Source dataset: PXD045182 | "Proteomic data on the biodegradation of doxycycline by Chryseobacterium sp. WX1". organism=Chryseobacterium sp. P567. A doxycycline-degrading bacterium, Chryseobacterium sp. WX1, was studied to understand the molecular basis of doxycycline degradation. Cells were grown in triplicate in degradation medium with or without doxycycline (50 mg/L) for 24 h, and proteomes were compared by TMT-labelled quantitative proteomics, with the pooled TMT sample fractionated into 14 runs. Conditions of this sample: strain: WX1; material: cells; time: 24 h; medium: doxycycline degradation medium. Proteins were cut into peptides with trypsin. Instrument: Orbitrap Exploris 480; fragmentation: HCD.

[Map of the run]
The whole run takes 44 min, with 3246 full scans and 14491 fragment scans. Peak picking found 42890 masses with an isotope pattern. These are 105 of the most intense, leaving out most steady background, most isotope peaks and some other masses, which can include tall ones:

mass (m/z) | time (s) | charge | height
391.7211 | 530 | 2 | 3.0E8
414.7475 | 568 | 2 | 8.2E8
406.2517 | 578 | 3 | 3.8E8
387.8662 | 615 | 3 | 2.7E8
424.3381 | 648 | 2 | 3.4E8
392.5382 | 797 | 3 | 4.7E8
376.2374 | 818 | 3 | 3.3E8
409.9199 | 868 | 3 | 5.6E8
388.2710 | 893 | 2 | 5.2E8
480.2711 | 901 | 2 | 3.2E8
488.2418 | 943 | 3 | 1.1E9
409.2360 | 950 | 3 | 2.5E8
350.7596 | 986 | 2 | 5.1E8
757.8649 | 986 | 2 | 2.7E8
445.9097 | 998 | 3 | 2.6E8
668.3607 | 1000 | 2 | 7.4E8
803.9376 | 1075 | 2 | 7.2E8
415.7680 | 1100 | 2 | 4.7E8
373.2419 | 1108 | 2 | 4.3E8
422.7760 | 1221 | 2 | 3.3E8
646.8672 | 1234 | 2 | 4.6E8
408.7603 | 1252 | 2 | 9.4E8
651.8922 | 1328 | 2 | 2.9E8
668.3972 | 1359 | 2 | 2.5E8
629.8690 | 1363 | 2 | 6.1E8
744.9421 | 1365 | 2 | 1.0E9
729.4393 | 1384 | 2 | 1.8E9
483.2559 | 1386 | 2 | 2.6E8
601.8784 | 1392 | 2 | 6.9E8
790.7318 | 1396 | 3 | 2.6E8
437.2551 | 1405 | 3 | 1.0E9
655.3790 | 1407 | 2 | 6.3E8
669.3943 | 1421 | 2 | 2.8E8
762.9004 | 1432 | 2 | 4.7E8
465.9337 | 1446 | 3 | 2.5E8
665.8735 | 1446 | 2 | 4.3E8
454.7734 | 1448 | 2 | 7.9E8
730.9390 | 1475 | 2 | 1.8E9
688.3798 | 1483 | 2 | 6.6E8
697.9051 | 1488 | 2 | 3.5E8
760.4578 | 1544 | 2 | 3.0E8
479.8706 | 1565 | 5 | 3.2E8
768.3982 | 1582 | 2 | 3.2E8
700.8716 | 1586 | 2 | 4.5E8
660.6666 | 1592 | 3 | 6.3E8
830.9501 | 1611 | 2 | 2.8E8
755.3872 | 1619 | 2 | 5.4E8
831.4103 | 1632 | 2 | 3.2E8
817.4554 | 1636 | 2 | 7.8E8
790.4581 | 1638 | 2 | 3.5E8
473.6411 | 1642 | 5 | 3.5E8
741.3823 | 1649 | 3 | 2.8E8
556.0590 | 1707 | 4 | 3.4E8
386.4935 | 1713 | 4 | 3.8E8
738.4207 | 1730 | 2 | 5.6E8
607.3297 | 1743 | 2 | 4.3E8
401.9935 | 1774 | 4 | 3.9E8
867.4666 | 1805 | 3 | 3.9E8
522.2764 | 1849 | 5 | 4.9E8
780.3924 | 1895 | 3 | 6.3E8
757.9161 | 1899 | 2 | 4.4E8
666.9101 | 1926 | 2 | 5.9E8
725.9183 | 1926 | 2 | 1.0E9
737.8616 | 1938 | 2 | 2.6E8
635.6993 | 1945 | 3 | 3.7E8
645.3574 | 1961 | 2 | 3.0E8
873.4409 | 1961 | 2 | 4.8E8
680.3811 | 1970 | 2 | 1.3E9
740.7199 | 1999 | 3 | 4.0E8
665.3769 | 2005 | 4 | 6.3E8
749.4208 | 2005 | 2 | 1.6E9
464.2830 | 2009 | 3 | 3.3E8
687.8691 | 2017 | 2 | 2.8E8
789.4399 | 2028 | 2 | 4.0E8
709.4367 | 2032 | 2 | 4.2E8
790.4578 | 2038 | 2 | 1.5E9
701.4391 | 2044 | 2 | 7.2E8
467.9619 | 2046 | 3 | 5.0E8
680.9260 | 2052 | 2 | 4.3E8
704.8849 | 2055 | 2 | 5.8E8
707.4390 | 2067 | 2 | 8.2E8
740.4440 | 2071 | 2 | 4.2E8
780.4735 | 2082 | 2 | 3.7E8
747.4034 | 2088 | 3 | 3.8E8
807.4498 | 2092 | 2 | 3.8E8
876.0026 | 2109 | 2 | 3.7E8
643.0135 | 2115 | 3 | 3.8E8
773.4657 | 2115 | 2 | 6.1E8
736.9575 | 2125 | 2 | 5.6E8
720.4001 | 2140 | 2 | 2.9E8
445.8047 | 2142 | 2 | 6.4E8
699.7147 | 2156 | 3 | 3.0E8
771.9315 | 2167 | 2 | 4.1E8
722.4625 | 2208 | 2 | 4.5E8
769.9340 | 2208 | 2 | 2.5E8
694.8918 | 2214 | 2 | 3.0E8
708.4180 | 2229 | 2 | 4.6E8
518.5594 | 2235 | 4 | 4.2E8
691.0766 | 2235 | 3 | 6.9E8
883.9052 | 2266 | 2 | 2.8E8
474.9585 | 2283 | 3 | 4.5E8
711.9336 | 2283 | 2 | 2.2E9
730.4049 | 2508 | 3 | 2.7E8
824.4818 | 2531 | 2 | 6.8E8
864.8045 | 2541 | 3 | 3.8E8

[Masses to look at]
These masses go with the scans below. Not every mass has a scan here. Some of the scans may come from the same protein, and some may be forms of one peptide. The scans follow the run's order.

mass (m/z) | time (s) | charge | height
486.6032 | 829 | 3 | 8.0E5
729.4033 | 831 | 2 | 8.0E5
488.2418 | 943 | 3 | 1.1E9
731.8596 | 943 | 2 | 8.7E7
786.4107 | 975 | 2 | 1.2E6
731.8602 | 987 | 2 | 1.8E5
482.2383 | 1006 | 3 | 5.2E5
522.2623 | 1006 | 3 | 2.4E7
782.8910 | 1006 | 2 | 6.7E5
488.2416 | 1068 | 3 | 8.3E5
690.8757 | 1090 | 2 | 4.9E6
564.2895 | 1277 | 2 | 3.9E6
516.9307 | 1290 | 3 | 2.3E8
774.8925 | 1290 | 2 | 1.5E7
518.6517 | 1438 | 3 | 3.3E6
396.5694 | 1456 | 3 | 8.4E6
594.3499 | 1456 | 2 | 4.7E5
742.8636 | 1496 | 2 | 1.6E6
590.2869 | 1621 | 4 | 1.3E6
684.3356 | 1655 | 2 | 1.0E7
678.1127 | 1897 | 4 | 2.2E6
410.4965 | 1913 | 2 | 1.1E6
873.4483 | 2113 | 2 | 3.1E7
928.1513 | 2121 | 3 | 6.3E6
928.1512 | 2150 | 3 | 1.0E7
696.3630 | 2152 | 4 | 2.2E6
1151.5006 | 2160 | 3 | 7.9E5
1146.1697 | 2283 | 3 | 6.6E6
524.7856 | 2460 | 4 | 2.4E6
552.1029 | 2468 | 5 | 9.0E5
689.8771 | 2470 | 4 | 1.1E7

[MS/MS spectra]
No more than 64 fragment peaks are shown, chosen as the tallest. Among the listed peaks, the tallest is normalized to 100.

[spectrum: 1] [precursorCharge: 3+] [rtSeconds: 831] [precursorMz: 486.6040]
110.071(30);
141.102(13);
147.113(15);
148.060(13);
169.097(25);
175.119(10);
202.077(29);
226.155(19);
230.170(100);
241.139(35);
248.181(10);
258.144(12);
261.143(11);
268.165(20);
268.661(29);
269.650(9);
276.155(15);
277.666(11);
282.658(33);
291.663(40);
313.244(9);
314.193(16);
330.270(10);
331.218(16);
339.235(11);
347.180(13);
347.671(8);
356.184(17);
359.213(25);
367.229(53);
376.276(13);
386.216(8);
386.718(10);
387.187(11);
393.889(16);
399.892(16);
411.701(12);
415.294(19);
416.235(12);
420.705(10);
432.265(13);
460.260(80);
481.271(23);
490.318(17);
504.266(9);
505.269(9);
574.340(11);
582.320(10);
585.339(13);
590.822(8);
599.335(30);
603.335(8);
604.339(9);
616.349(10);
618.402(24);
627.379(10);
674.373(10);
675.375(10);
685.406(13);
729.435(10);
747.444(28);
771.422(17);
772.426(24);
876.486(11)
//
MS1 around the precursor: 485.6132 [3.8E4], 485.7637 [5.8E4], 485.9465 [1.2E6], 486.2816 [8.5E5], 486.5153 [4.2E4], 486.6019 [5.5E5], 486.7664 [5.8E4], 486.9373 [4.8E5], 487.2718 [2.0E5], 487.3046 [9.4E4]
What it could be: {"[+229.1629]-HNTEEK[+229.1629]LE": "99%"}
Peak assignments: H immonium 110.071 | y(1) 148.060 | cleaved tag 230.170 | b(2)^2+ 241.139 | y(2) 261.143 | b(3)-18^2+ 282.658 | b(3)^2+ 291.663 | a(1) 339.235 | b(4)-18^2+ 347.180 | b(4)-17^2+ 347.671 | b(4)^2+ 356.184 | b(1) 367.229 | b(5)-18^2+ 411.701 | b(5)^2+ 420.705 | b(2) 481.271 | b(3) 582.320 | b(6)-17^2+ 590.822 | b(6)^2+ 599.335 | EEK[+229.1629] internal 616.349 | y(3) 618.402 | y(4)-18 729.435 | y(4) 747.444 | y(5) 876.486

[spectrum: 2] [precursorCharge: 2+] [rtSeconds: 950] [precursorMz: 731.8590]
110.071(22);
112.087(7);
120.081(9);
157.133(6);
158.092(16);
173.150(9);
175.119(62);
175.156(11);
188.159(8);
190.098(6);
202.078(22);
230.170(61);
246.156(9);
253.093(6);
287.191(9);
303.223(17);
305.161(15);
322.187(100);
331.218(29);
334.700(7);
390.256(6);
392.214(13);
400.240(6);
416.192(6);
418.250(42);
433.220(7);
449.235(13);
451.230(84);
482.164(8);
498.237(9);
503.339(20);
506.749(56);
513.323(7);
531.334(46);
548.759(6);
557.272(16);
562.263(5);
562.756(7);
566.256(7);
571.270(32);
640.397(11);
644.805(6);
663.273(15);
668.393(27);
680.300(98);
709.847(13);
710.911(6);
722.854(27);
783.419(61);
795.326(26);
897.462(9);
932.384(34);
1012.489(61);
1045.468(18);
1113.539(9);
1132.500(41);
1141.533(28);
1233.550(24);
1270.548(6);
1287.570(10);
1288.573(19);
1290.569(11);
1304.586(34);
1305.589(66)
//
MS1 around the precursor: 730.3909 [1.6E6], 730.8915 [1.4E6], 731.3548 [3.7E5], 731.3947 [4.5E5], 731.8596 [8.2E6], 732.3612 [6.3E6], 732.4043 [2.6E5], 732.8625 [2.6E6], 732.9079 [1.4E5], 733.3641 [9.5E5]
What it could be: {"[+229.1629]-TSLHDNDEFR": "99%"}
Peak assignments: H immonium 110.071 | R-17 immonium 112.087 | F immonium 120.081 | y(1)-17 158.092 | y(1) 175.119 | cleaved tag 230.170 | HD internal 253.093 | a(1) 303.223 | y(2)-17 305.161 | y(2) 322.187 | b(1) 331.218 | a(2) 390.256 | b(5)^2+ 392.214 | b(2)-18 400.240 | b(2) 418.250 | y(3)-18 433.220 | b(6)^2+ 449.235 | y(3) 451.230 | HDND internal 482.164 | b(7)-17^2+ 498.237 | a(3) 503.339 | b(7)^2+ 506.749 | b(3)-18 513.323 | b(3) 531.334 | b(8)-18^2+ 562.263 | b(8)-17^2+ 562.756 | y(4) 566.256 | b(8)^2+ 571.270 | a(4) 640.397 | b(9)^2+ 644.805 | y(5)-17 663.273 | b(4) 668.393 | y(5) 680.300 | prec-18^2+ 722.854 | b(5) 783.419 | y(6) 795.326 | b(6) 897.462 | y(7) 932.384 | b(7) 1012.489 | y(8) 1045.468 | a(8) 1113.539 | y(9) 1132.500 | b(8) 1141.533

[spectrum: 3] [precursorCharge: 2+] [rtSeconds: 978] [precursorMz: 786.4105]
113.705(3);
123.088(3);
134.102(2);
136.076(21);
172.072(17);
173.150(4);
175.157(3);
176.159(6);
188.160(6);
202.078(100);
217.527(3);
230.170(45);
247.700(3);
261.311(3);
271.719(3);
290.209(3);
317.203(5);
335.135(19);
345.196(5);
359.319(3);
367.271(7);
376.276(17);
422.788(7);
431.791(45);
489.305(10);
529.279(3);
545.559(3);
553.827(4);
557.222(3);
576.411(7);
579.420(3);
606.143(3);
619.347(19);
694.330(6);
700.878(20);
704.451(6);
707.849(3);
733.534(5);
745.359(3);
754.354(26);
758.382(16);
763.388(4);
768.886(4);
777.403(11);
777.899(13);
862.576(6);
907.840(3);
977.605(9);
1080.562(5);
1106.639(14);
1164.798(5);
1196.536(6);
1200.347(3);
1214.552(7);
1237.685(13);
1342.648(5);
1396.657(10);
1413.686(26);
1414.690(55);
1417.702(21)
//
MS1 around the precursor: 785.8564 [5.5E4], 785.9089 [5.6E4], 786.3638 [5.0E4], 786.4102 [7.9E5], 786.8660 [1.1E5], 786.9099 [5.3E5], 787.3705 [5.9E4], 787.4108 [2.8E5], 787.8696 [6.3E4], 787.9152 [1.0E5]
What it could be: {"GNYMEDEK[+229.1629]K[+229.1629]": "99%"}
Peak assignments: Y immonium 136.076 | b(2) 172.072 | cleaved tag 230.170 | b(3) 335.135 | y(1) 376.276 | y(4)^2+ 489.305 | y(5)^2+ 553.827 | y(6)^2+ 619.347 | y(7)^2+ 700.878 | y(2) 733.534 | prec-18^2+ 777.403 | prec-17^2+ 777.899 | y(3) 862.576 | y(4) 977.605 | y(5) 1106.639 | b(8) 1196.536 | y(6) 1237.685

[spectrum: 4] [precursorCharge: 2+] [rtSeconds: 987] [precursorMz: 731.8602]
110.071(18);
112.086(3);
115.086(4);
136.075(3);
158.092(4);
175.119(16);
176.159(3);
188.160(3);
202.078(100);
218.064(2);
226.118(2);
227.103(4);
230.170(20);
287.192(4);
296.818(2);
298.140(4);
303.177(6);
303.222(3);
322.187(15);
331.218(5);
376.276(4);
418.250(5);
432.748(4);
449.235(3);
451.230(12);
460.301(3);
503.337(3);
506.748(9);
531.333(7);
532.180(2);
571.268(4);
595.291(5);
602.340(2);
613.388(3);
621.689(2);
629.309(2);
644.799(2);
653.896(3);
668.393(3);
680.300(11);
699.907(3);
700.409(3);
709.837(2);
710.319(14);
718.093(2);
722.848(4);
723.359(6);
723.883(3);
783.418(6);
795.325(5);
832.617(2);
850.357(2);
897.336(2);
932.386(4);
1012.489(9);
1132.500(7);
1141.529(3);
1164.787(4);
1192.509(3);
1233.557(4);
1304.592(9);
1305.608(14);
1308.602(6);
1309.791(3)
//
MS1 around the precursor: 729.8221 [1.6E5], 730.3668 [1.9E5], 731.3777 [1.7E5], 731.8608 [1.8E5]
Same precursor as scan 2. Recurring here: scan 2's b(9)^2+, y(1), y(2), y(3), y(5), y(6), y(7) and y(9).
What it could be: {"[+229.1629]-TSLHDNDEFR": "99%"}
Peak assignments: H immonium 110.071 | R-17 immonium 112.086 | y(1)-17 158.092 | y(1) 175.119 | cleaved tag 230.170 | a(1) 303.222 | y(2) 322.187 | b(1) 331.218 | b(2) 418.250 | b(6)^2+ 449.235 | y(3) 451.230 | a(3) 503.337 | b(7)^2+ 506.748 | b(3) 531.333 | b(8)^2+ 571.268 | b(9)^2+ 644.799 | b(4) 668.393 | y(5) 680.300 | prec-18^2+ 722.848 | b(5) 783.418 | y(6) 795.325 | y(7) 932.386 | b(7) 1012.489 | y(9) 1132.500 | b(8) 1141.529

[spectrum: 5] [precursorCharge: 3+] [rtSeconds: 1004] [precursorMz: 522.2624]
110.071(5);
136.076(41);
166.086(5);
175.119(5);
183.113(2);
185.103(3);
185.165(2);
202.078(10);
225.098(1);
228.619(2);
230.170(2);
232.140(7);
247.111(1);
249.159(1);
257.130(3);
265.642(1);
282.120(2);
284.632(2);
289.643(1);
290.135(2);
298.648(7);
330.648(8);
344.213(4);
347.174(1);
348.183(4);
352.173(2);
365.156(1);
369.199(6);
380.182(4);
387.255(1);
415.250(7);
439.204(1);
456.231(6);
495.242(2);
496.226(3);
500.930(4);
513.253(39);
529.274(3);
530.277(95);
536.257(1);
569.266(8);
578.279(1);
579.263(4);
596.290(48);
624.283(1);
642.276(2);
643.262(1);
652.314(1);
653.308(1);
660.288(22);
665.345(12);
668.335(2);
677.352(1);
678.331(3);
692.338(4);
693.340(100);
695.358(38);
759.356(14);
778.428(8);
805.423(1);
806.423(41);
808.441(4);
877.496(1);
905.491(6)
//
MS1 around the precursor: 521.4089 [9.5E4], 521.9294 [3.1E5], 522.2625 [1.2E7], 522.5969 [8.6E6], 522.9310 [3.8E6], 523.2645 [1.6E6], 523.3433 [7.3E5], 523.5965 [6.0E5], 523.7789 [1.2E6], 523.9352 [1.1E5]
What it could be: {"[+229.1629]-NADYIVM[+15.9949]GSHGR": "99%"}
Peak assignments: H immonium 110.071 | Y immonium 136.076 | y(1) 175.119 | y(3)^2+ 185.103 | SH internal 225.098 | y(4)^2+ 228.619 | cleaved tag 230.170 | y(2) 232.140 | VM[+15.9949] internal 247.111 | y(5)^2+ 257.130 | GSH internal 282.120 | y(6)-64^2+ 298.648 | y(6)^2+ 330.648 | b(1) 344.213 | y(7)-64^2+ 348.183 | y(3)-17 352.173 | y(3) 369.199 | y(7)^2+ 380.182 | a(2) 387.255 | b(2) 415.250 | y(4)-17 439.204 | y(4) 456.231 | y(5)-18 495.242 | y(5)-17 496.226 | prec-64^3+ 500.930 | y(5) 513.253 | b(3) 530.277 | y(6)-64 596.290 | y(6)-18 642.276 | y(6)-17 643.262 | y(6) 660.288 | a(4) 665.345 | b(4) 693.340 | y(7)-64 695.358 | y(7) 759.356 | a(5) 778.428 | b(5) 806.423 | y(8)-64 808.441 | a(6) 877.496 | b(6) 905.491

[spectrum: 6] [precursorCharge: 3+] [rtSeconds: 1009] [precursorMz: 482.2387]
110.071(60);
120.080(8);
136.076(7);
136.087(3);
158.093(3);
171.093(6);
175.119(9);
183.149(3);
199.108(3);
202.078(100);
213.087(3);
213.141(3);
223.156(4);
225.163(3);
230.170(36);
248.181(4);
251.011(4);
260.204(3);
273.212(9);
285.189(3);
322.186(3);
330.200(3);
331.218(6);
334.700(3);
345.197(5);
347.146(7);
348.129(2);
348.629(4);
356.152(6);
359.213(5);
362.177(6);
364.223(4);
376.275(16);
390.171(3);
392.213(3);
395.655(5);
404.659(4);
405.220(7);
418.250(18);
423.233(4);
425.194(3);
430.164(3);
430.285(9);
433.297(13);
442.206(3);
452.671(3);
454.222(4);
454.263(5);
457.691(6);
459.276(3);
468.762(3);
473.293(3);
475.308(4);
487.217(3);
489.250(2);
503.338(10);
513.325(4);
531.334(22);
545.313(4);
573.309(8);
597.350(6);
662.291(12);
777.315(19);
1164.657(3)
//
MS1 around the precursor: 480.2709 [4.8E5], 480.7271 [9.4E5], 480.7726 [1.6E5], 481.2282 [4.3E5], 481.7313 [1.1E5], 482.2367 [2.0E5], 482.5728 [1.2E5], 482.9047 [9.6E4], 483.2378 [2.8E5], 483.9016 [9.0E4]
What it could be: {"[+229.1629]-TSLHDND[-18.0106]EFR": "50%", "[+229.1629]-TSLHDNDE[-18.0106]FR": "40%"}
Localization is not certain.
Peak assignments for the leading candidate: H immonium 110.071 | F immonium 120.080 | y(1)-17 158.093 | y(1) 175.119 | cleaved tag 230.170 | y(2) 322.186 | b(1) 331.218 | b(4)^2+ 334.700 | b(5)^2+ 392.213 | b(2) 418.250 | y(7)^2+ 457.691 | a(3) 503.338 | b(3)-18 513.325 | b(3) 531.334 | y(5) 662.291 | y(6) 777.315

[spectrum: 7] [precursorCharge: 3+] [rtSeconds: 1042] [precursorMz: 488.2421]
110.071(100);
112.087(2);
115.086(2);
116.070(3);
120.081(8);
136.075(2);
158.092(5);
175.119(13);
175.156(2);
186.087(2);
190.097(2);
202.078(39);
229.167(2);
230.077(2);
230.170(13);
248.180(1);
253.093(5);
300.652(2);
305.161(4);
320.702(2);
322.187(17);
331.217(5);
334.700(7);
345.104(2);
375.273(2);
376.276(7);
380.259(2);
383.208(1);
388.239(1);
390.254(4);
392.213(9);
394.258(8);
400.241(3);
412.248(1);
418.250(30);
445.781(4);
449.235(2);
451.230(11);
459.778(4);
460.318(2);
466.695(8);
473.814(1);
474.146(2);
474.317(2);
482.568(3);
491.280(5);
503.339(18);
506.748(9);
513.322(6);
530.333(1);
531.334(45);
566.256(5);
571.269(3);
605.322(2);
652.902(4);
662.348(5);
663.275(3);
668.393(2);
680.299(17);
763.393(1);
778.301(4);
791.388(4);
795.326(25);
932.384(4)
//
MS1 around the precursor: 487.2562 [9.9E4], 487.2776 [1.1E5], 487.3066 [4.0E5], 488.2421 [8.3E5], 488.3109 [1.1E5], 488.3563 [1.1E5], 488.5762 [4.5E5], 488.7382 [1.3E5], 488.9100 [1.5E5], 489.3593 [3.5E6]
The same neutral mass as scan 2, in a different charge state, but 2 min later. The peaks in common include that scan's b(8)^2+, y(1), y(2), y(3), y(4), y(5), y(6) and y(7).
What it could be: {"[+229.1629]-TSLHDNDEFR": "99%"}
Peak assignments: H immonium 110.071 | R-17 immonium 112.087 | F immonium 120.081 | y(1)-17 158.092 | y(1) 175.119 | DN internal 230.077 | cleaved tag 230.170 | HD internal 253.093 | y(2)-17 305.161 | y(2) 322.187 | b(1) 331.217 | b(4)^2+ 334.700 | DND internal 345.104 | b(5)-18^2+ 383.208 | a(2) 390.254 | b(5)^2+ 392.213 | b(2)-18 400.241 | b(2) 418.250 | b(6)^2+ 449.235 | y(3) 451.230 | y(7)^2+ 466.695 | DNDE internal 474.146 | prec-17^3+ 482.568 | a(3) 503.339 | b(7)^2+ 506.748 | b(3)-18 513.322 | b(3) 531.334 | y(4) 566.256 | b(8)^2+ 571.269 | y(5)-17 663.275 | b(4) 668.393 | y(5) 680.299 | y(6)-17 778.301 | y(6) 795.326 | y(7) 932.384

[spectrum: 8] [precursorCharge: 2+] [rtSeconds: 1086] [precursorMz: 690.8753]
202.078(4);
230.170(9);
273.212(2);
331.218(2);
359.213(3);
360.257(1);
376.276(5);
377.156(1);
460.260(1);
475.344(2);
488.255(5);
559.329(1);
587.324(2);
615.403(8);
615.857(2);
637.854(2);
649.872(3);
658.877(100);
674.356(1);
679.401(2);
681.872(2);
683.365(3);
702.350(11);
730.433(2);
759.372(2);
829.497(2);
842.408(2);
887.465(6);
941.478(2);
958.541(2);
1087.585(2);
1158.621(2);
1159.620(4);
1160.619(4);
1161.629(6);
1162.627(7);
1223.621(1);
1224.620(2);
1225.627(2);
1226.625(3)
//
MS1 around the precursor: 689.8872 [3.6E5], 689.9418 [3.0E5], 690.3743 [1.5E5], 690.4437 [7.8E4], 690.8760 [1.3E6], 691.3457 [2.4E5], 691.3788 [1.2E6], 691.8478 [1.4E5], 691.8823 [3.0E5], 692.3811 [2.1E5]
What it could be: {"[+229.1629]-EEVDGM[+15.9949]VK[+229.1629]": "99%"}
Peak assignments: cleaved tag 230.170 | a(1) 331.218 | b(1) 359.213 | y(1) 376.276 | a(2) 460.260 | y(2) 475.344 | b(2) 488.255 | a(3) 559.329 | b(3) 587.324 | y(4)-64 615.403 | prec-64^2+ 658.877 | a(4) 674.356 | y(4) 679.401 | prec-18^2+ 681.872 | b(4) 702.350 | y(5)-64 730.433 | b(5) 759.372 | y(6)-64 829.497 | b(6)-64 842.408 | b(7)-64 941.478 | y(7)-64 958.541

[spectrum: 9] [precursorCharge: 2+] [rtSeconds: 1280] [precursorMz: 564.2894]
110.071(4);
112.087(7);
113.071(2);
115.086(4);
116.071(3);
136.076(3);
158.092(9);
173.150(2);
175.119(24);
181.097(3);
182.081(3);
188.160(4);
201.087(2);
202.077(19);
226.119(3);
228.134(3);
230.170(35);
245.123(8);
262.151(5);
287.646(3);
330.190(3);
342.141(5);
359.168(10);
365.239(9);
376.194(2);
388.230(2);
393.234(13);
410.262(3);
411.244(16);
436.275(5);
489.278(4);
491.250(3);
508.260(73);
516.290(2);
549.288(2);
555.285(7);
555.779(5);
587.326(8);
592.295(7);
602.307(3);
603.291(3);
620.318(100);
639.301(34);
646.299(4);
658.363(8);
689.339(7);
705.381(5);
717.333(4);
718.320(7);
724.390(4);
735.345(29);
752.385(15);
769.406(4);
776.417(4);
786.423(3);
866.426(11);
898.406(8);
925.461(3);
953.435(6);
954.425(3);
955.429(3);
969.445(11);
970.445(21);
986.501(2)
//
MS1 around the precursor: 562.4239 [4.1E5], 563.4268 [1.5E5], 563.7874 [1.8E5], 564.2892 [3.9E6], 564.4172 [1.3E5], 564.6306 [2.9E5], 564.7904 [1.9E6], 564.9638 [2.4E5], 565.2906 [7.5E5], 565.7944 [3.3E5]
What it could be: {"[+229.1629]-YN[+0.9840]MLNSR": "99%"}
Peak assignments: R-17 immonium 112.087 | Y immonium 136.076 | y(1)-17 158.092 | y(1) 175.119 | LN internal 228.134 | cleaved tag 230.170 | y(2)-17 245.123 | y(2) 262.151 | y(3)-17 359.168 | a(1) 365.239 | y(3) 376.194 | b(1) 393.234 | y(4) 489.278 | b(2) 508.260 | prec-18^2+ 555.285 | prec-17^2+ 555.779 | y(5)-18 602.307 | y(5)-17 603.291 | y(5) 620.318 | b(3) 639.301 | y(6)-18 717.333 | y(6)-17 718.320 | a(4) 724.390 | y(6) 735.345 | b(4) 752.385 | b(5) 866.426

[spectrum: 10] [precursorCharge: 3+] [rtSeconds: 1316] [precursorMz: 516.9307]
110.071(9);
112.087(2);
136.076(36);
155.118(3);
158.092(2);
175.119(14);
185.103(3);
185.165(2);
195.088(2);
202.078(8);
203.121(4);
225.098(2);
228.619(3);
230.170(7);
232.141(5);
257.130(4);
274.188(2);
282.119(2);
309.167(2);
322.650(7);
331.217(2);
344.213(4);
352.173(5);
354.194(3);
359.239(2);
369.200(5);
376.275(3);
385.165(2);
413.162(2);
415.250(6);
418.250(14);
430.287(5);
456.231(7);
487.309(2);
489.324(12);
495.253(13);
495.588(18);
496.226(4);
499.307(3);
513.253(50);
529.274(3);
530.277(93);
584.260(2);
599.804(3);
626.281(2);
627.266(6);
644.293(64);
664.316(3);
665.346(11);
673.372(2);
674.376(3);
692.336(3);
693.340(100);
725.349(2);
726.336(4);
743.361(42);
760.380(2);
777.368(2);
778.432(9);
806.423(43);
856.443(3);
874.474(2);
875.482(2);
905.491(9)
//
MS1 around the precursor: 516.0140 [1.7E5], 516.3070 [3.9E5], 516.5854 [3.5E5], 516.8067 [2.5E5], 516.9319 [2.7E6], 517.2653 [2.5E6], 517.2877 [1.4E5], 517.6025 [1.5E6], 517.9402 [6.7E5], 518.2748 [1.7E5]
Against scan 5, the neutral mass is about 16.00 Da lighter. The peaks in common include that scan's y(1), y(2), y(3), y(3)^2+, y(4), y(4)^2+, y(5) and y(5)^2+. Shifted by that mass, divided by the ion's charge: that scan's y(6) to 644.293, y(6)^2+ to 322.650, y(7) to 743.361.
What it could be: {"[+229.1629]-NADYIVMGSHGR": "99%"}
Peak assignments: H immonium 110.071 | R-17 immonium 112.087 | Y immonium 136.076 | y(1)-17 158.092 | y(1) 175.119 | y(3)^2+ 185.103 | HG internal 195.088 | SH internal 225.098 | y(4)^2+ 228.619 | cleaved tag 230.170 | y(2) 232.141 | y(5)^2+ 257.130 | GSH internal 282.119 | y(6)^2+ 322.650 | b(1) 344.213 | y(3)-17 352.173 | y(3) 369.200 | MGSH internal 413.162 | b(2) 415.250 | y(4) 456.231 | y(5)-17 496.226 | y(5) 513.253 | b(3) 530.277 | y(6)-18 626.281 | y(6)-17 627.266 | y(6) 644.293 | a(4) 665.346 | b(4) 693.340 | y(7)-18 725.349 | y(7)-17 726.336 | y(7) 743.361 | a(5) 778.432 | b(5) 806.423 | y(8) 856.443 | b(6) 905.491

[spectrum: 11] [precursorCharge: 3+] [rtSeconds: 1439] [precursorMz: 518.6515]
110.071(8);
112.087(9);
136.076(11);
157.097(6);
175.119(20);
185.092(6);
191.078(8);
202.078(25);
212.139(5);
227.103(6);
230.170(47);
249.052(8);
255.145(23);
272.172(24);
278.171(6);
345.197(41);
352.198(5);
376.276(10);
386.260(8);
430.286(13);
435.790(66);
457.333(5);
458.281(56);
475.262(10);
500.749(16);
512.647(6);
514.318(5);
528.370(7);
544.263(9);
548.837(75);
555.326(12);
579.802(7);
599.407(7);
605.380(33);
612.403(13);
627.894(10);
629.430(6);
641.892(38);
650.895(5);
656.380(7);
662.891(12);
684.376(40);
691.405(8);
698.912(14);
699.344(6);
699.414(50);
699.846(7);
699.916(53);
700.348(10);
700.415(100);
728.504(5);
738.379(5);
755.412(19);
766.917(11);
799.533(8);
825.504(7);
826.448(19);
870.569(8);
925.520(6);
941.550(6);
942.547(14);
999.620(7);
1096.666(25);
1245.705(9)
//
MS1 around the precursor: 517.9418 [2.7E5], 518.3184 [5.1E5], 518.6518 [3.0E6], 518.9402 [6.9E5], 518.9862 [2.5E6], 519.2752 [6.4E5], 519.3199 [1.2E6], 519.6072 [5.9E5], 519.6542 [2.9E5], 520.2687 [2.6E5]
What it could be: {"[+229.1629]-DIPEAAVK[+229.1629]PR": "99%"}
Peak assignments: R-17 immonium 112.087 | y(1) 175.119 | PE internal 227.103 | cleaved tag 230.170 | y(2)-17 255.145 | y(2) 272.172 | b(1) 345.197 | a(2) 430.286 | y(6)^2+ 435.790 | VK[+229.1629] internal 457.333 | b(2) 458.281 | prec-18^3+ 512.647 | AVK[+229.1629] internal 528.370 | y(8)^2+ 548.837 | AAVK[+229.1629] internal 599.407 | y(9)^2+ 605.380 | y(3)-17 612.403 | y(3) 629.430 | b(8)^2+ 641.892 | a(4) 656.380 | b(4) 684.376 | y(4) 728.504 | b(5) 755.412 | y(5) 799.533 | PEAAVK[+229.1629] internal 825.504 | b(6) 826.448 | y(6) 870.569 | b(7) 925.520 | y(7) 999.620 | y(8) 1096.666

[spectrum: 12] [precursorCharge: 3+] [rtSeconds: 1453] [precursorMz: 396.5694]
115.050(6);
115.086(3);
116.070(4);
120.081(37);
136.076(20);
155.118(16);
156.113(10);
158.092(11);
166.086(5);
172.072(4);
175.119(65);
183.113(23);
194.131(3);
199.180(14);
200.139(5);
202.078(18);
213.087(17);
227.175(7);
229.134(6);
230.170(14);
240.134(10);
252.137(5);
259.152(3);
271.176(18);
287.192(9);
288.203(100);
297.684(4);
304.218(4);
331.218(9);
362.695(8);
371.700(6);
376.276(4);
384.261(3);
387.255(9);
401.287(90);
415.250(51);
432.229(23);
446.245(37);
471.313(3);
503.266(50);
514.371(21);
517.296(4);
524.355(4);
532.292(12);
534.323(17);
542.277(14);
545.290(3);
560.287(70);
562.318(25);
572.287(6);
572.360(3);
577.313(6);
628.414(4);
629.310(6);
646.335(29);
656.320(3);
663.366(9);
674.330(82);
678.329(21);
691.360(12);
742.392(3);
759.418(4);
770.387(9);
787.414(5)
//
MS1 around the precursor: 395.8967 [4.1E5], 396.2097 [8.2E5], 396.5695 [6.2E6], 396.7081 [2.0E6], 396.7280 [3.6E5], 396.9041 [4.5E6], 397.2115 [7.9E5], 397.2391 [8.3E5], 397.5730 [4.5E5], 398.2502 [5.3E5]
What it could be: {"[+229.1629]-TDGGNIILR": "99%"}
Peak assignments: GG internal 115.050 | y(1)-17 158.092 | GN internal 172.072 | y(1) 175.119 | II-28 internal 199.180 | II internal 227.175 | cleaved tag 230.170 | y(2)-17 271.176 | y(2) 288.203 | b(1) 331.218 | y(3)-17 384.261 | y(3) 401.287 | b(2) 446.245 | b(3) 503.266 | y(4) 514.371 | a(4) 532.292 | b(4)-18 542.277 | b(4) 560.287 | y(5) 628.414 | a(5) 646.335 | b(5)-18 656.320 | b(5) 674.330 | a(6) 759.418 | b(6)-17 770.387 | b(6) 787.414

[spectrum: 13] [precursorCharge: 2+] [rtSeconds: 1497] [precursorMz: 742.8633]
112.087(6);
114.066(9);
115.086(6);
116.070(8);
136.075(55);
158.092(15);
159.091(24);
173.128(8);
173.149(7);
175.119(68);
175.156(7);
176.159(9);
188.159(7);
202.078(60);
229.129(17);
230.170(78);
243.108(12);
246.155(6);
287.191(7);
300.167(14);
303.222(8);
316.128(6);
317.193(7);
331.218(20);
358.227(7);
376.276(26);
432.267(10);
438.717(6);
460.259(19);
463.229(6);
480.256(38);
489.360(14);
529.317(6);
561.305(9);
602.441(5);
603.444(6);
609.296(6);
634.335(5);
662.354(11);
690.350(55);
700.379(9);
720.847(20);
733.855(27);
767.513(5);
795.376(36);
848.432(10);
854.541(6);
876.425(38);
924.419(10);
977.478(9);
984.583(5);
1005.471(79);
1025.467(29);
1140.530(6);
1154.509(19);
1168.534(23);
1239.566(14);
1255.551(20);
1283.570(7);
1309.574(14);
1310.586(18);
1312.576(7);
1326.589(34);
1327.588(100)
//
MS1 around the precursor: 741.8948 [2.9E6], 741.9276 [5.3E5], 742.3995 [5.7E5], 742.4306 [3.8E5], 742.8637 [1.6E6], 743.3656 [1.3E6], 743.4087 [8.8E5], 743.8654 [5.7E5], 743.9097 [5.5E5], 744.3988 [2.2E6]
What it could be: {"[+229.1629]-TETEWEYAAR": "99%"}
Peak assignments: R-17 immonium 112.087 | Y immonium 136.075 | y(1)-17 158.092 | W immonium 159.091 | y(1) 175.119 | y(2)-17 229.129 | cleaved tag 230.170 | y(2) 246.155 | y(3)-17 300.167 | a(1) 303.222 | EW internal 316.128 | y(3) 317.193 | b(1) 331.218 | a(2) 432.267 | b(2) 460.259 | y(4)-17 463.229 | y(4) 480.256 | b(3) 561.305 | y(5) 609.296 | a(4) 662.354 | b(4) 690.350 | prec-18^2+ 733.855 | y(6) 795.376 | a(5) 848.432 | b(5) 876.425 | y(7) 924.419 | a(6) 977.478 | b(6) 1005.471 | y(8) 1025.467 | y(9) 1154.509 | b(7) 1168.534 | b(8) 1239.566

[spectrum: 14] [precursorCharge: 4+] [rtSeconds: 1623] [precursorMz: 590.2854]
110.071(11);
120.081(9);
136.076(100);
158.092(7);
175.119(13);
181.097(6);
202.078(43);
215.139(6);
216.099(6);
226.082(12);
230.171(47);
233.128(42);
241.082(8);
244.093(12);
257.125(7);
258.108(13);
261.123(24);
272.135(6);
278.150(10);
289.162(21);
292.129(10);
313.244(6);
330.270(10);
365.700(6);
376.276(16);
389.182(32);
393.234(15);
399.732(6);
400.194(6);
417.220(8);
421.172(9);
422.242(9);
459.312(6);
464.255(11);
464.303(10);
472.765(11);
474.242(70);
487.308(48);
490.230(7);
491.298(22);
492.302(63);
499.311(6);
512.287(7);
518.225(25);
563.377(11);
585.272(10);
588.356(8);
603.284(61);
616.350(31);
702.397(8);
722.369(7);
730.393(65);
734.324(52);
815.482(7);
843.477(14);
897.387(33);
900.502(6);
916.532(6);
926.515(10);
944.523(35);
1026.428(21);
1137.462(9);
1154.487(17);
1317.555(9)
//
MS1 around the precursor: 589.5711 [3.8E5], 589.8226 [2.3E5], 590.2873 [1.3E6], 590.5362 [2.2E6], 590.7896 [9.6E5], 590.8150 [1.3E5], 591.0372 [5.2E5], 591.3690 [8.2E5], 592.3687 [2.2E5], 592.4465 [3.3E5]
What it could be: {"K[+229.1629]EENLTPYQEYMEGQGGR": "95%"}
Peak assignments: Y immonium 136.076 | y(1)-17 158.092 | y(1) 175.119 | LT internal 215.139 | EN-28 internal 216.099 | EN-18 internal 226.082 | cleaved tag 230.171 | PY-28 internal 233.128 | EN internal 244.093 | QE internal 258.108 | PY internal 261.123 | y(3)-17 272.135 | y(3) 289.162 | YQ internal 292.129 | a(1) 330.270 | b(4)^2+ 365.700 | PYQ internal 389.182 | y(4)-17 400.194 | y(4) 417.220 | YQE internal 421.172 | b(5)^2+ 422.242 | a(2) 459.312 | b(6)-17^2+ 464.255 | b(6)^2+ 472.765 | y(5) 474.242 | b(2) 487.308 | TPYQ internal 490.230 | b(7)-18^2+ 512.287 | PYQE internal 518.225 | y(6)-18 585.272 | a(3) 588.356 | y(6) 603.284 | b(3) 616.350 | a(4) 702.397 | b(10)-18^2+ 722.369 | b(4) 730.393 | y(7) 734.324 | a(5) 815.482 | b(5) 843.477 | y(8) 897.387 | a(6) 916.532 | b(6)-18 926.515 | b(6) 944.523 | y(9) 1026.428 | y(10)-17 1137.462 | y(10) 1154.487 | y(11) 1317.555

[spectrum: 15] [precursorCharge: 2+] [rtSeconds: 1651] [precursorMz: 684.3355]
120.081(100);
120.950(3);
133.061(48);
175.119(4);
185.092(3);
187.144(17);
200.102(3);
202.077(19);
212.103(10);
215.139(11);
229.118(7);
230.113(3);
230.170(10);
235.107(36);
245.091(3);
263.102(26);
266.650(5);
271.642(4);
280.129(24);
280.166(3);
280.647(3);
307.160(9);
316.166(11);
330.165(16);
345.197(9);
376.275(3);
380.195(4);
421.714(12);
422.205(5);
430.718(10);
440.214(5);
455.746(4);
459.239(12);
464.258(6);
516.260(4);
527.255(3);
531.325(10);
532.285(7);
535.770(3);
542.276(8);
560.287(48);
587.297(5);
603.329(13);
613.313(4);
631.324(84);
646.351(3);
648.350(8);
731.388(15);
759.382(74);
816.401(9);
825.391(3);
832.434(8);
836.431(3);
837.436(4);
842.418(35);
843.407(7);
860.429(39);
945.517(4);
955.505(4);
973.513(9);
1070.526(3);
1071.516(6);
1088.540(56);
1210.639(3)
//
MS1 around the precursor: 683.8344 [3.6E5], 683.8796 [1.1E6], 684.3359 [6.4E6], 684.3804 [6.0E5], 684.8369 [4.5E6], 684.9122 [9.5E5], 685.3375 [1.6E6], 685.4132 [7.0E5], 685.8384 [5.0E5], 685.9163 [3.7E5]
What it could be: {"[+229.1629]-DNTAQTLDFN": "99%"}
Peak assignments: F immonium 120.081 | y(1) 133.061 | TL-28 internal 187.144 | AQ internal 200.102 | QT-18 internal 212.103 | TL internal 215.139 | LD internal 229.118 | QT internal 230.113 | cleaved tag 230.170 | y(2)-17 263.102 | y(2) 280.129 | TLD internal 330.165 | b(1) 345.197 | b(2) 459.239 | b(3)-18 542.276 | b(3) 560.287 | a(4) 603.329 | b(4)-18 613.313 | b(4) 631.324 | a(5) 731.388 | b(5) 759.382 | a(6) 832.434 | b(6)-18 842.418 | b(6)-17 843.407 | b(6) 860.429 | a(7) 945.517 | b(7)-18 955.505 | b(7) 973.513 | b(8)-18 1070.526 | b(8)-17 1071.516 | b(8) 1088.540

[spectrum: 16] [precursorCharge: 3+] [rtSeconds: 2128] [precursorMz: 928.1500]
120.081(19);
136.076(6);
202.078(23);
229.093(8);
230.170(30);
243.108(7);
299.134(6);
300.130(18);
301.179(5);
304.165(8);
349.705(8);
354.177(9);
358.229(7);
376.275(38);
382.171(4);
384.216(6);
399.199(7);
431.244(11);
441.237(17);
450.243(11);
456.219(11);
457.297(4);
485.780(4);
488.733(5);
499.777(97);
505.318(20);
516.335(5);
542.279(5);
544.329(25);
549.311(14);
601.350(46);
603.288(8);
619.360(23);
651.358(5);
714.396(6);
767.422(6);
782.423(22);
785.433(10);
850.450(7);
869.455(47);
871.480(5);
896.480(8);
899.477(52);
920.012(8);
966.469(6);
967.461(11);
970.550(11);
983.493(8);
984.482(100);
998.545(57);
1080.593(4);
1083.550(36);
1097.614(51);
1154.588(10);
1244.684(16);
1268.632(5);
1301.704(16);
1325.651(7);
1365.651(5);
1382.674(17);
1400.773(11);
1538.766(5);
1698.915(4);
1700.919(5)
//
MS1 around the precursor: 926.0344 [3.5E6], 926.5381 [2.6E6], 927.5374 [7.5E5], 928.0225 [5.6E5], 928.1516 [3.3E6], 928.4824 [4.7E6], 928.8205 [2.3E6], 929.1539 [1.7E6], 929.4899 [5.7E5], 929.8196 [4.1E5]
What it could be: {"[+229.1629]-SNLGPSNVVFGVGGNAVN[+0.9840]SYNEK[+229.1629]": "99%"}
Peak assignments: F immonium 120.081 | Y immonium 136.076 | GGN internal 229.093 | cleaved tag 230.170 | GNA internal 243.108 | PSN internal 299.134 | GGNA internal 300.130 | y(3)-18^2+ 301.179 | VFG internal 304.165 | y(1) 376.275 | b(2) 431.244 | y(2) 505.318 | a(3) 516.335 | y(7)^2+ 542.279 | b(3) 544.329 | b(4) 601.350 | y(3) 619.360 | b(6)-18 767.422 | y(4) 782.423 | b(6) 785.433 | y(5) 869.455 | a(7) 871.480 | b(7) 899.477 | y(6)-18 966.469 | y(6)-17 967.461 | a(8) 970.550 | y(6) 984.482 | b(8) 998.545 | b(9)-17 1080.593 | y(7) 1083.550 | b(9) 1097.614 | y(8) 1154.588 | b(10) 1244.684 | y(9) 1268.632 | b(11) 1301.704 | y(10) 1325.651 | y(11)-17 1365.651 | y(11) 1382.674 | b(12) 1400.773 | y(13) 1538.766

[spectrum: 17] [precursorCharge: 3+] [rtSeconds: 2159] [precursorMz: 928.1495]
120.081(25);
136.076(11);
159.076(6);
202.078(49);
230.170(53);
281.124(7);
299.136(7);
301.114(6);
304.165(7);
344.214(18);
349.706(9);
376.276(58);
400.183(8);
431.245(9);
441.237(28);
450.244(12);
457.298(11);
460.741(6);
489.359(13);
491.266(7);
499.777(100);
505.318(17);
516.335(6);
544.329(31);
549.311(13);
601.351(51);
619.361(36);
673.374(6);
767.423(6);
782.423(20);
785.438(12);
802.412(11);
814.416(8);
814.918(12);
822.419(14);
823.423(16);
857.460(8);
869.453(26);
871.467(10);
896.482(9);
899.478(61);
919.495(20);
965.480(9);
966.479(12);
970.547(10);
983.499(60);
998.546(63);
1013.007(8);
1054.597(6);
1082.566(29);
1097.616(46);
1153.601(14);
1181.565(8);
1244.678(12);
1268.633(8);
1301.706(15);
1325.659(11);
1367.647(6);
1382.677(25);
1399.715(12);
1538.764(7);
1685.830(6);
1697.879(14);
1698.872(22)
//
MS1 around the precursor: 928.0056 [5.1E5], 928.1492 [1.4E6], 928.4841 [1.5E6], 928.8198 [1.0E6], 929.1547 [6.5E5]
Same precursor as scan 16. A modification may sit on another residue here, which would move the fragments between the two sites. Shared peaks include that scan's y(2), y(3), y(4), y(5), y(9), y(10), y(11) and y(13).
What it could be: {"[+229.1629]-SNLGPSNVVFGVGGN[+0.9840]AVNSYNEK[+229.1629]": "98%"}
Peak assignments: F immonium 120.081 | Y immonium 136.076 | cleaved tag 230.170 | PSN-18 internal 281.124 | PSN internal 299.136 | GGN[+0.9840]A internal 301.114 | VFG internal 304.165 | y(1) 376.276 | N[+0.9840]AVN internal 400.183 | b(2) 431.245 | y(2) 505.318 | a(3) 516.335 | b(3) 544.329 | b(4) 601.351 | y(3) 619.361 | b(6)-18 767.423 | y(4) 782.423 | b(6) 785.438 | y(5) 869.453 | b(7) 899.478 | y(6)-18 965.480 | y(6)-17 966.479 | a(8) 970.547 | y(6) 983.499 | b(8) 998.546 | y(7) 1082.566 | b(9) 1097.616 | y(8) 1153.601 | b(10) 1244.678 | y(9) 1268.633 | b(11) 1301.706 | y(10) 1325.659 | y(11) 1382.677 | y(13) 1538.764 | y(14) 1685.830

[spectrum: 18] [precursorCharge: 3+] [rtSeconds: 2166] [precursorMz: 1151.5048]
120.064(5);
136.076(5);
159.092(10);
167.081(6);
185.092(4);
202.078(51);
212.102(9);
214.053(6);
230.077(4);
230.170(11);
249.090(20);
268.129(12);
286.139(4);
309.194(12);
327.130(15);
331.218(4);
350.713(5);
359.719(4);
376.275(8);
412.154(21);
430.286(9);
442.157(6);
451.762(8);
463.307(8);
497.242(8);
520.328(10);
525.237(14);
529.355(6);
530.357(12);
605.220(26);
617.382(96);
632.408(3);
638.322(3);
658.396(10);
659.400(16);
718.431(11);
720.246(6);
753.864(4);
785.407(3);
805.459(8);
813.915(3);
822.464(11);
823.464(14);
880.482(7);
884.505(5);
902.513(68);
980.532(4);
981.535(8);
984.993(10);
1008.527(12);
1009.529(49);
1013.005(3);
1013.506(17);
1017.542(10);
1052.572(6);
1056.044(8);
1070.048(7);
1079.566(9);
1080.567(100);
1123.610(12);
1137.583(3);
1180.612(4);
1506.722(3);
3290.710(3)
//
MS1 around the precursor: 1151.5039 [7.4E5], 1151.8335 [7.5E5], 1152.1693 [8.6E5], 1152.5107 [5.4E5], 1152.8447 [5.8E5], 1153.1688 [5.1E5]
What it could be: {"TM[+15.9949]YIISGDDEFDGGGWADPNDYDPSTPGSK[+229.1629]": "90%"}
Peak assignments: Y immonium 136.076 | W immonium 159.092 | b(2)-64 185.092 | DGG internal 230.077 | cleaved tag 230.170 | b(2) 249.090 | PST-18 internal 268.129 | PST internal 286.139 | y(4)^2+ 309.194 | DPN internal 327.130 | y(5)-18^2+ 350.713 | y(5)^2+ 359.719 | y(1) 376.275 | b(3) 412.154 | DPND internal 442.157 | y(7)^2+ 451.762 | y(2) 463.307 | a(4) 497.242 | y(3) 520.328 | b(4) 525.237 | PNDYD internal 605.220 | y(4) 617.382 | b(5) 638.322 | y(5) 718.431 | y(12)^2+ 753.864 | y(6) 805.459 | y(7)-18 884.505 | y(7) 902.513 | y(8) 1017.542 | y(9) 1180.612 | y(12) 1506.722

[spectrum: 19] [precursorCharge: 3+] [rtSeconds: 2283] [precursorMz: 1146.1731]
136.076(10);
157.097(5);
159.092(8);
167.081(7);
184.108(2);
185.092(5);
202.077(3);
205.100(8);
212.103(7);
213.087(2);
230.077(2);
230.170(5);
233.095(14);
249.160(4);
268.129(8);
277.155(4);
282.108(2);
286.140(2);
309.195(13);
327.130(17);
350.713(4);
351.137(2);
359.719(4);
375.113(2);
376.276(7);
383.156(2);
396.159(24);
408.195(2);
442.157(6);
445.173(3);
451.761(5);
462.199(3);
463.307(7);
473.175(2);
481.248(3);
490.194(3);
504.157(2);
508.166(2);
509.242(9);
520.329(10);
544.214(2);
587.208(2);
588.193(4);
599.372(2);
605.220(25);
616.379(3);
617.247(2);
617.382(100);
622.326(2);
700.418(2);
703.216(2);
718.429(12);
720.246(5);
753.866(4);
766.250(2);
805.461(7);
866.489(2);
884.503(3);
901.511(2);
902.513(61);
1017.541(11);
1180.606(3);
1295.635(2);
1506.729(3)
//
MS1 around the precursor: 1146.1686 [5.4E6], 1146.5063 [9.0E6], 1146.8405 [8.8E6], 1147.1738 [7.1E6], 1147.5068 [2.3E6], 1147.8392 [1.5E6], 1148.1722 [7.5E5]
Relative to scan 18, the neutral mass is about 16.00 Da lighter. Shared peaks include that scan's y(5)^2+, y(6), y(7), y(7)^2+, y(8), y(9), y(12) and y(12)^2+. Shifted by that mass: that scan's b(2) to 233.095, b(3) to 396.159, b(4) to 509.242, b(5) to 622.326.
What it could be: {"TMYIISGDDEFDGGGWADPNDYDPSTPGSK[+229.1629]": "99%"}
Peak assignments: Y immonium 136.076 | PS-28 internal 157.097 | W immonium 159.092 | PS-18 internal 167.081 | PN-28 internal 184.108 | PS internal 185.092 | a(2) 205.100 | PN internal 212.103 | DP internal 213.087 | ND internal 230.077 | cleaved tag 230.170 | b(2) 233.095 | YI-28 internal 249.160 | PST-18 internal 268.129 | YI internal 277.155 | PST internal 286.140 | y(4)^2+ 309.195 | DPN internal 327.130 | y(5)-18^2+ 350.713 | y(5)^2+ 359.719 | SGDD internal 375.113 | y(1) 376.276 | b(3) 396.159 | MYI internal 408.195 | DPND internal 442.157 | y(7)^2+ 451.761 | y(2) 463.307 | a(4) 481.248 | PNDY internal 490.194 | NDYD internal 508.166 | b(4) 509.242 | y(3) 520.329 | y(4)-18 599.372 | PNDYD internal 605.220 | y(4) 617.382 | b(5) 622.326 | y(5)-18 700.418 | y(5) 718.429 | y(12)^2+ 753.866 | y(6) 805.461 | y(7)-18 884.503 | y(7) 902.513 | y(8) 1017.541 | y(9) 1180.606 | y(10) 1295.635 | y(12) 1506.729

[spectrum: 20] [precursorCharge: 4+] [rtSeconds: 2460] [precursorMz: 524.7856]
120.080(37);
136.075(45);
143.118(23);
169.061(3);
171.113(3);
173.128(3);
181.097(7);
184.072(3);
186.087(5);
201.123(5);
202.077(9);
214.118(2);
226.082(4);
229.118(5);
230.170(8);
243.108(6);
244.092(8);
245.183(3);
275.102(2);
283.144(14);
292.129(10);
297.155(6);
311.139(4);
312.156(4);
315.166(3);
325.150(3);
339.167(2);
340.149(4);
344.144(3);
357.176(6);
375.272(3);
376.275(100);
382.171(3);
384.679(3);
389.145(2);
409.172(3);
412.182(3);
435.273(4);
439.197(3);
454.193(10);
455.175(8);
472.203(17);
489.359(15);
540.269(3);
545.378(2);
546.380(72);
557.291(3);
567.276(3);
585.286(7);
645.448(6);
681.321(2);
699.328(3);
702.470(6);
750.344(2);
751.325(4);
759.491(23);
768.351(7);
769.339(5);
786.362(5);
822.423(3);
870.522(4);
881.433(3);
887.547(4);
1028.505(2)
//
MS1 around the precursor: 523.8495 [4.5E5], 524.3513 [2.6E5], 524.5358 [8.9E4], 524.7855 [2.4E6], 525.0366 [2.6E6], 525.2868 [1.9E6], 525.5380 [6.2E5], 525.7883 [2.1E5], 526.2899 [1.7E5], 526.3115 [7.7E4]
What it could be: {"QDIDINSIFYQGGVGIK[+229.1629]": "99%"}
Peak assignments: F immonium 120.080 | Y immonium 136.075 | GI-28 internal 143.118 | GI internal 171.113 | SI-28 internal 173.128 | QG internal 186.087 | SI internal 201.123 | GGV internal 214.118 | b(2)-18 226.082 | DI internal 229.118 | cleaved tag 230.170 | QGG internal 243.108 | b(2) 244.092 | y(2)^2+ 245.183 | FY-28 internal 283.144 | YQ internal 292.129 | INS-18 internal 297.155 | FY internal 311.139 | INS internal 315.166 | b(3)-18 339.167 | b(3)-17 340.149 | DID internal 344.144 | b(3) 357.176 | y(1) 376.275 | FYQ internal 439.197 | b(4)-18 454.193 | b(4)-17 455.175 | b(4) 472.203 | y(2) 489.359 | y(3) 546.380 | a(5) 557.291 | b(5)-18 567.276 | b(5) 585.286 | y(4) 645.448 | b(6)-18 681.321 | b(6) 699.328 | y(5) 702.470 | y(6) 759.491 | b(7)-18 768.351 | b(7)-17 769.339 | b(7) 786.362 | y(7)-17 870.522 | b(8)-18 881.433 | y(7) 887.547 | b(9)-18 1028.505

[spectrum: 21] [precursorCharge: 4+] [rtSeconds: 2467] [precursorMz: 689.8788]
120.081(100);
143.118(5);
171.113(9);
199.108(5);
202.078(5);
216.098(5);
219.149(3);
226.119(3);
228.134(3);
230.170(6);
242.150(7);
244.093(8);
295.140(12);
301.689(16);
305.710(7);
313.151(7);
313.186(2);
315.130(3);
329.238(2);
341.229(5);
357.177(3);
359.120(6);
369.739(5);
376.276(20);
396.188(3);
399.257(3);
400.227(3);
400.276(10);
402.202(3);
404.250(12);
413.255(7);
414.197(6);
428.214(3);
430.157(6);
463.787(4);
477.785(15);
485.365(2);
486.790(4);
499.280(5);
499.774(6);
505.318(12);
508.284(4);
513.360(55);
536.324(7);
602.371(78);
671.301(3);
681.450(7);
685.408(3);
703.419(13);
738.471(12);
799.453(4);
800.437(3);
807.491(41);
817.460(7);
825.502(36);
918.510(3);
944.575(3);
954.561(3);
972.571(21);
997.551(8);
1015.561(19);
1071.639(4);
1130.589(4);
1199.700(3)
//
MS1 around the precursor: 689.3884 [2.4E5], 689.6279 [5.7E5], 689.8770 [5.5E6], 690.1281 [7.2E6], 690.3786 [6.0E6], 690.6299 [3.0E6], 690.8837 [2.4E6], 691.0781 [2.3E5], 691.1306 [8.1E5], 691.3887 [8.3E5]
What it could be: {"[+229.1629]-VAIPAGSFVAGLADQDPTNTPEK[+229.1629]": "99%"}
Peak assignments: F immonium 120.081 | VA-28 internal 143.118 | VA internal 171.113 | PT internal 199.108 | TN internal 216.098 | PAG internal 226.119 | VAG internal 228.134 | cleaved tag 230.170 | AGL internal 242.150 | DQ internal 244.093 | PTN-18 internal 295.140 | y(3)^2+ 301.689 | PTN internal 313.151 | AGLA internal 313.186 | ADQ internal 315.130 | b(1) 329.238 | GLAD internal 357.177 | DQD internal 359.120 | y(1) 376.276 | y(5)-18^2+ 400.227 | b(2) 400.276 | PTNT internal 414.197 | LADQ internal 428.214 | ADQD internal 430.157 | a(3) 485.365 | y(7)-18^2+ 499.280 | y(7)-17^2+ 499.774 | y(2) 505.318 | y(7)^2+ 508.284 | b(3) 513.360 | y(3) 602.371 | b(5) 681.450 | y(4)-18 685.408 | y(4) 703.419 | b(6) 738.471 | y(5)-18 799.453 | y(5)-17 800.437 | b(7)-18 807.491 | y(5) 817.460 | b(7) 825.502 | y(6) 918.510 | a(8) 944.575 | b(8)-18 954.561 | b(8) 972.571 | y(7)-18 997.551 | y(7) 1015.561 | b(9) 1071.639 | y(8) 1130.589 | b(11) 1199.700

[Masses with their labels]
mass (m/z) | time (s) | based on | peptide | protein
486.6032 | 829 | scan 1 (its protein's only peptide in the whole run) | [+229.1629]-HNTEEK[+229.1629]LE | GAF domain-containing protein (A0A1Z3VXK0) (rests on one peptide)
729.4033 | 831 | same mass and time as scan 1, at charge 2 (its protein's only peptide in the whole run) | [+229.1629]-HNTEEK[+229.1629]LE | GAF domain-containing protein (A0A1Z3VXK0) (rests on one peptide)
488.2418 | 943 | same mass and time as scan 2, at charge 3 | [+229.1629]-TSLHDNDEFR | OmpA family protein (A0A411DK75)
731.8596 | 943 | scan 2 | [+229.1629]-TSLHDNDEFR | OmpA family protein (A0A411DK75)
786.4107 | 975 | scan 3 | GNYMEDEK[+229.1629]K[+229.1629] | gldK
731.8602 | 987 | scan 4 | [+229.1629]-TSLHDNDEFR | OmpA family protein (A0A411DK75)
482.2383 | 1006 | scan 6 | [+229.1629]-TSLHDND[-18.0106]EFR (site uncertain) | OmpA family protein (A0A411DK75)
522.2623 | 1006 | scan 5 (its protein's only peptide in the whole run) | [+229.1629]-NADYIVM[+15.9949]GSHGR | Universal stress protein (A0A411DJZ1) (rests on one peptide)
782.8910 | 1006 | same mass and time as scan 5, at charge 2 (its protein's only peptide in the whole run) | [+229.1629]-NADYIVM[+15.9949]GSHGR | Universal stress protein (A0A411DJZ1) (rests on one peptide)
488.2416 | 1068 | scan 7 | [+229.1629]-TSLHDNDEFR | OmpA family protein (A0A411DK75)
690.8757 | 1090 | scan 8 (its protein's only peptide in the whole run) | [+229.1629]-EEVDGM[+15.9949]VK[+229.1629] | Glyoxalase/bleomycin resistance/extradiol dioxygenase family protein (A0A411DMD9) (rests on one peptide)
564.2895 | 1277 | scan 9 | [+229.1629]-YN[+0.9840]MLNSR | OmpA family protein (A0A411DK75)
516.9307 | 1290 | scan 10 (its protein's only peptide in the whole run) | [+229.1629]-NADYIVMGSHGR | Universal stress protein (A0A411DJZ1) (rests on one peptide)
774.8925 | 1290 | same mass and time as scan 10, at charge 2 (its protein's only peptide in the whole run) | [+229.1629]-NADYIVMGSHGR | Universal stress protein (A0A411DJZ1) (rests on one peptide)
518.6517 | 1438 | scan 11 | [+229.1629]-DIPEAAVK[+229.1629]PR | gldK
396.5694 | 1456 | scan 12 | [+229.1629]-TDGGNIILR | T9SS type A sorting domain-containing protein (A0A411DSN7)
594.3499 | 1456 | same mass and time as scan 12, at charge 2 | [+229.1629]-TDGGNIILR | T9SS type A sorting domain-containing protein (A0A411DSN7)
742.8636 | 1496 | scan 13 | [+229.1629]-TETEWEYAAR | gldK
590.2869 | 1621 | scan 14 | K[+229.1629]EENLTPYQEYMEGQGGR | gldK
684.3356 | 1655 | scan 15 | [+229.1629]-DNTAQTLDFN | T9SS type A sorting domain-containing protein (A0A411DSN7)
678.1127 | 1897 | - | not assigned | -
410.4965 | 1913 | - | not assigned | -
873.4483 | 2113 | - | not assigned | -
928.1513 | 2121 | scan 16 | [+229.1629]-SNLGPSNVVFGVGGNAVN[+0.9840]SYNEK[+229.1629] | T9SS type A sorting domain-containing protein (A0A411DSN7)
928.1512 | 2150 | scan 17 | [+229.1629]-SNLGPSNVVFGVGGN[+0.9840]AVNSYNEK[+229.1629] | T9SS type A sorting domain-containing protein (A0A411DSN7)
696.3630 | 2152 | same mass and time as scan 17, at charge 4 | [+229.1629]-SNLGPSNVVFGVGGN[+0.9840]AVNSYNEK[+229.1629] | T9SS type A sorting domain-containing protein (A0A411DSN7)
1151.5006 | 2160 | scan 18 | TM[+15.9949]YIISGDDEFDGGGWADPNDYDPSTPGSK[+229.1629] | OmpA family protein (A0A411DK75)
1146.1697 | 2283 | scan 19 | TMYIISGDDEFDGGGWADPNDYDPSTPGSK[+229.1629] | OmpA family protein (A0A411DK75)
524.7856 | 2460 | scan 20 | QDIDINSIFYQGGVGIK[+229.1629] | OmpA family protein (A0A411DK75)
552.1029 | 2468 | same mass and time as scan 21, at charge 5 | [+229.1629]-VAIPAGSFVAGLADQDPTNTPEK[+229.1629] | gldK
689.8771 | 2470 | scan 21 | [+229.1629]-VAIPAGSFVAGLADQDPTNTPEK[+229.1629] | gldK

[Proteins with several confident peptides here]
- Scans 2, 4, 6, 7, 9, 18, 19 and 20: 4 peptides of OmpA family protein (EU348_05915, A0A411DK75, Chryseobacterium indologenes). These scans cover residues 172-181, 195-211 and 224-260 of its 371 residues.
- Scans 3, 11, 13, 14 and 21: 5 peptides of Gliding motility lipoprotein GldK (gldK, A0A411DPX8, Chryseobacterium indologenes). These scans cover residues 53-75, 141-158, 317-326, 357-365 and 460-469 of its 473 residues.
- Scans 12, 15, 16 and 17: 3 peptides of T9SS type A sorting domain-containing protein (EU348_20210, A0A411DSN7, Chryseobacterium indologenes). These scans cover residues 81-89, 234-256 and 372-381 of its 657 residues.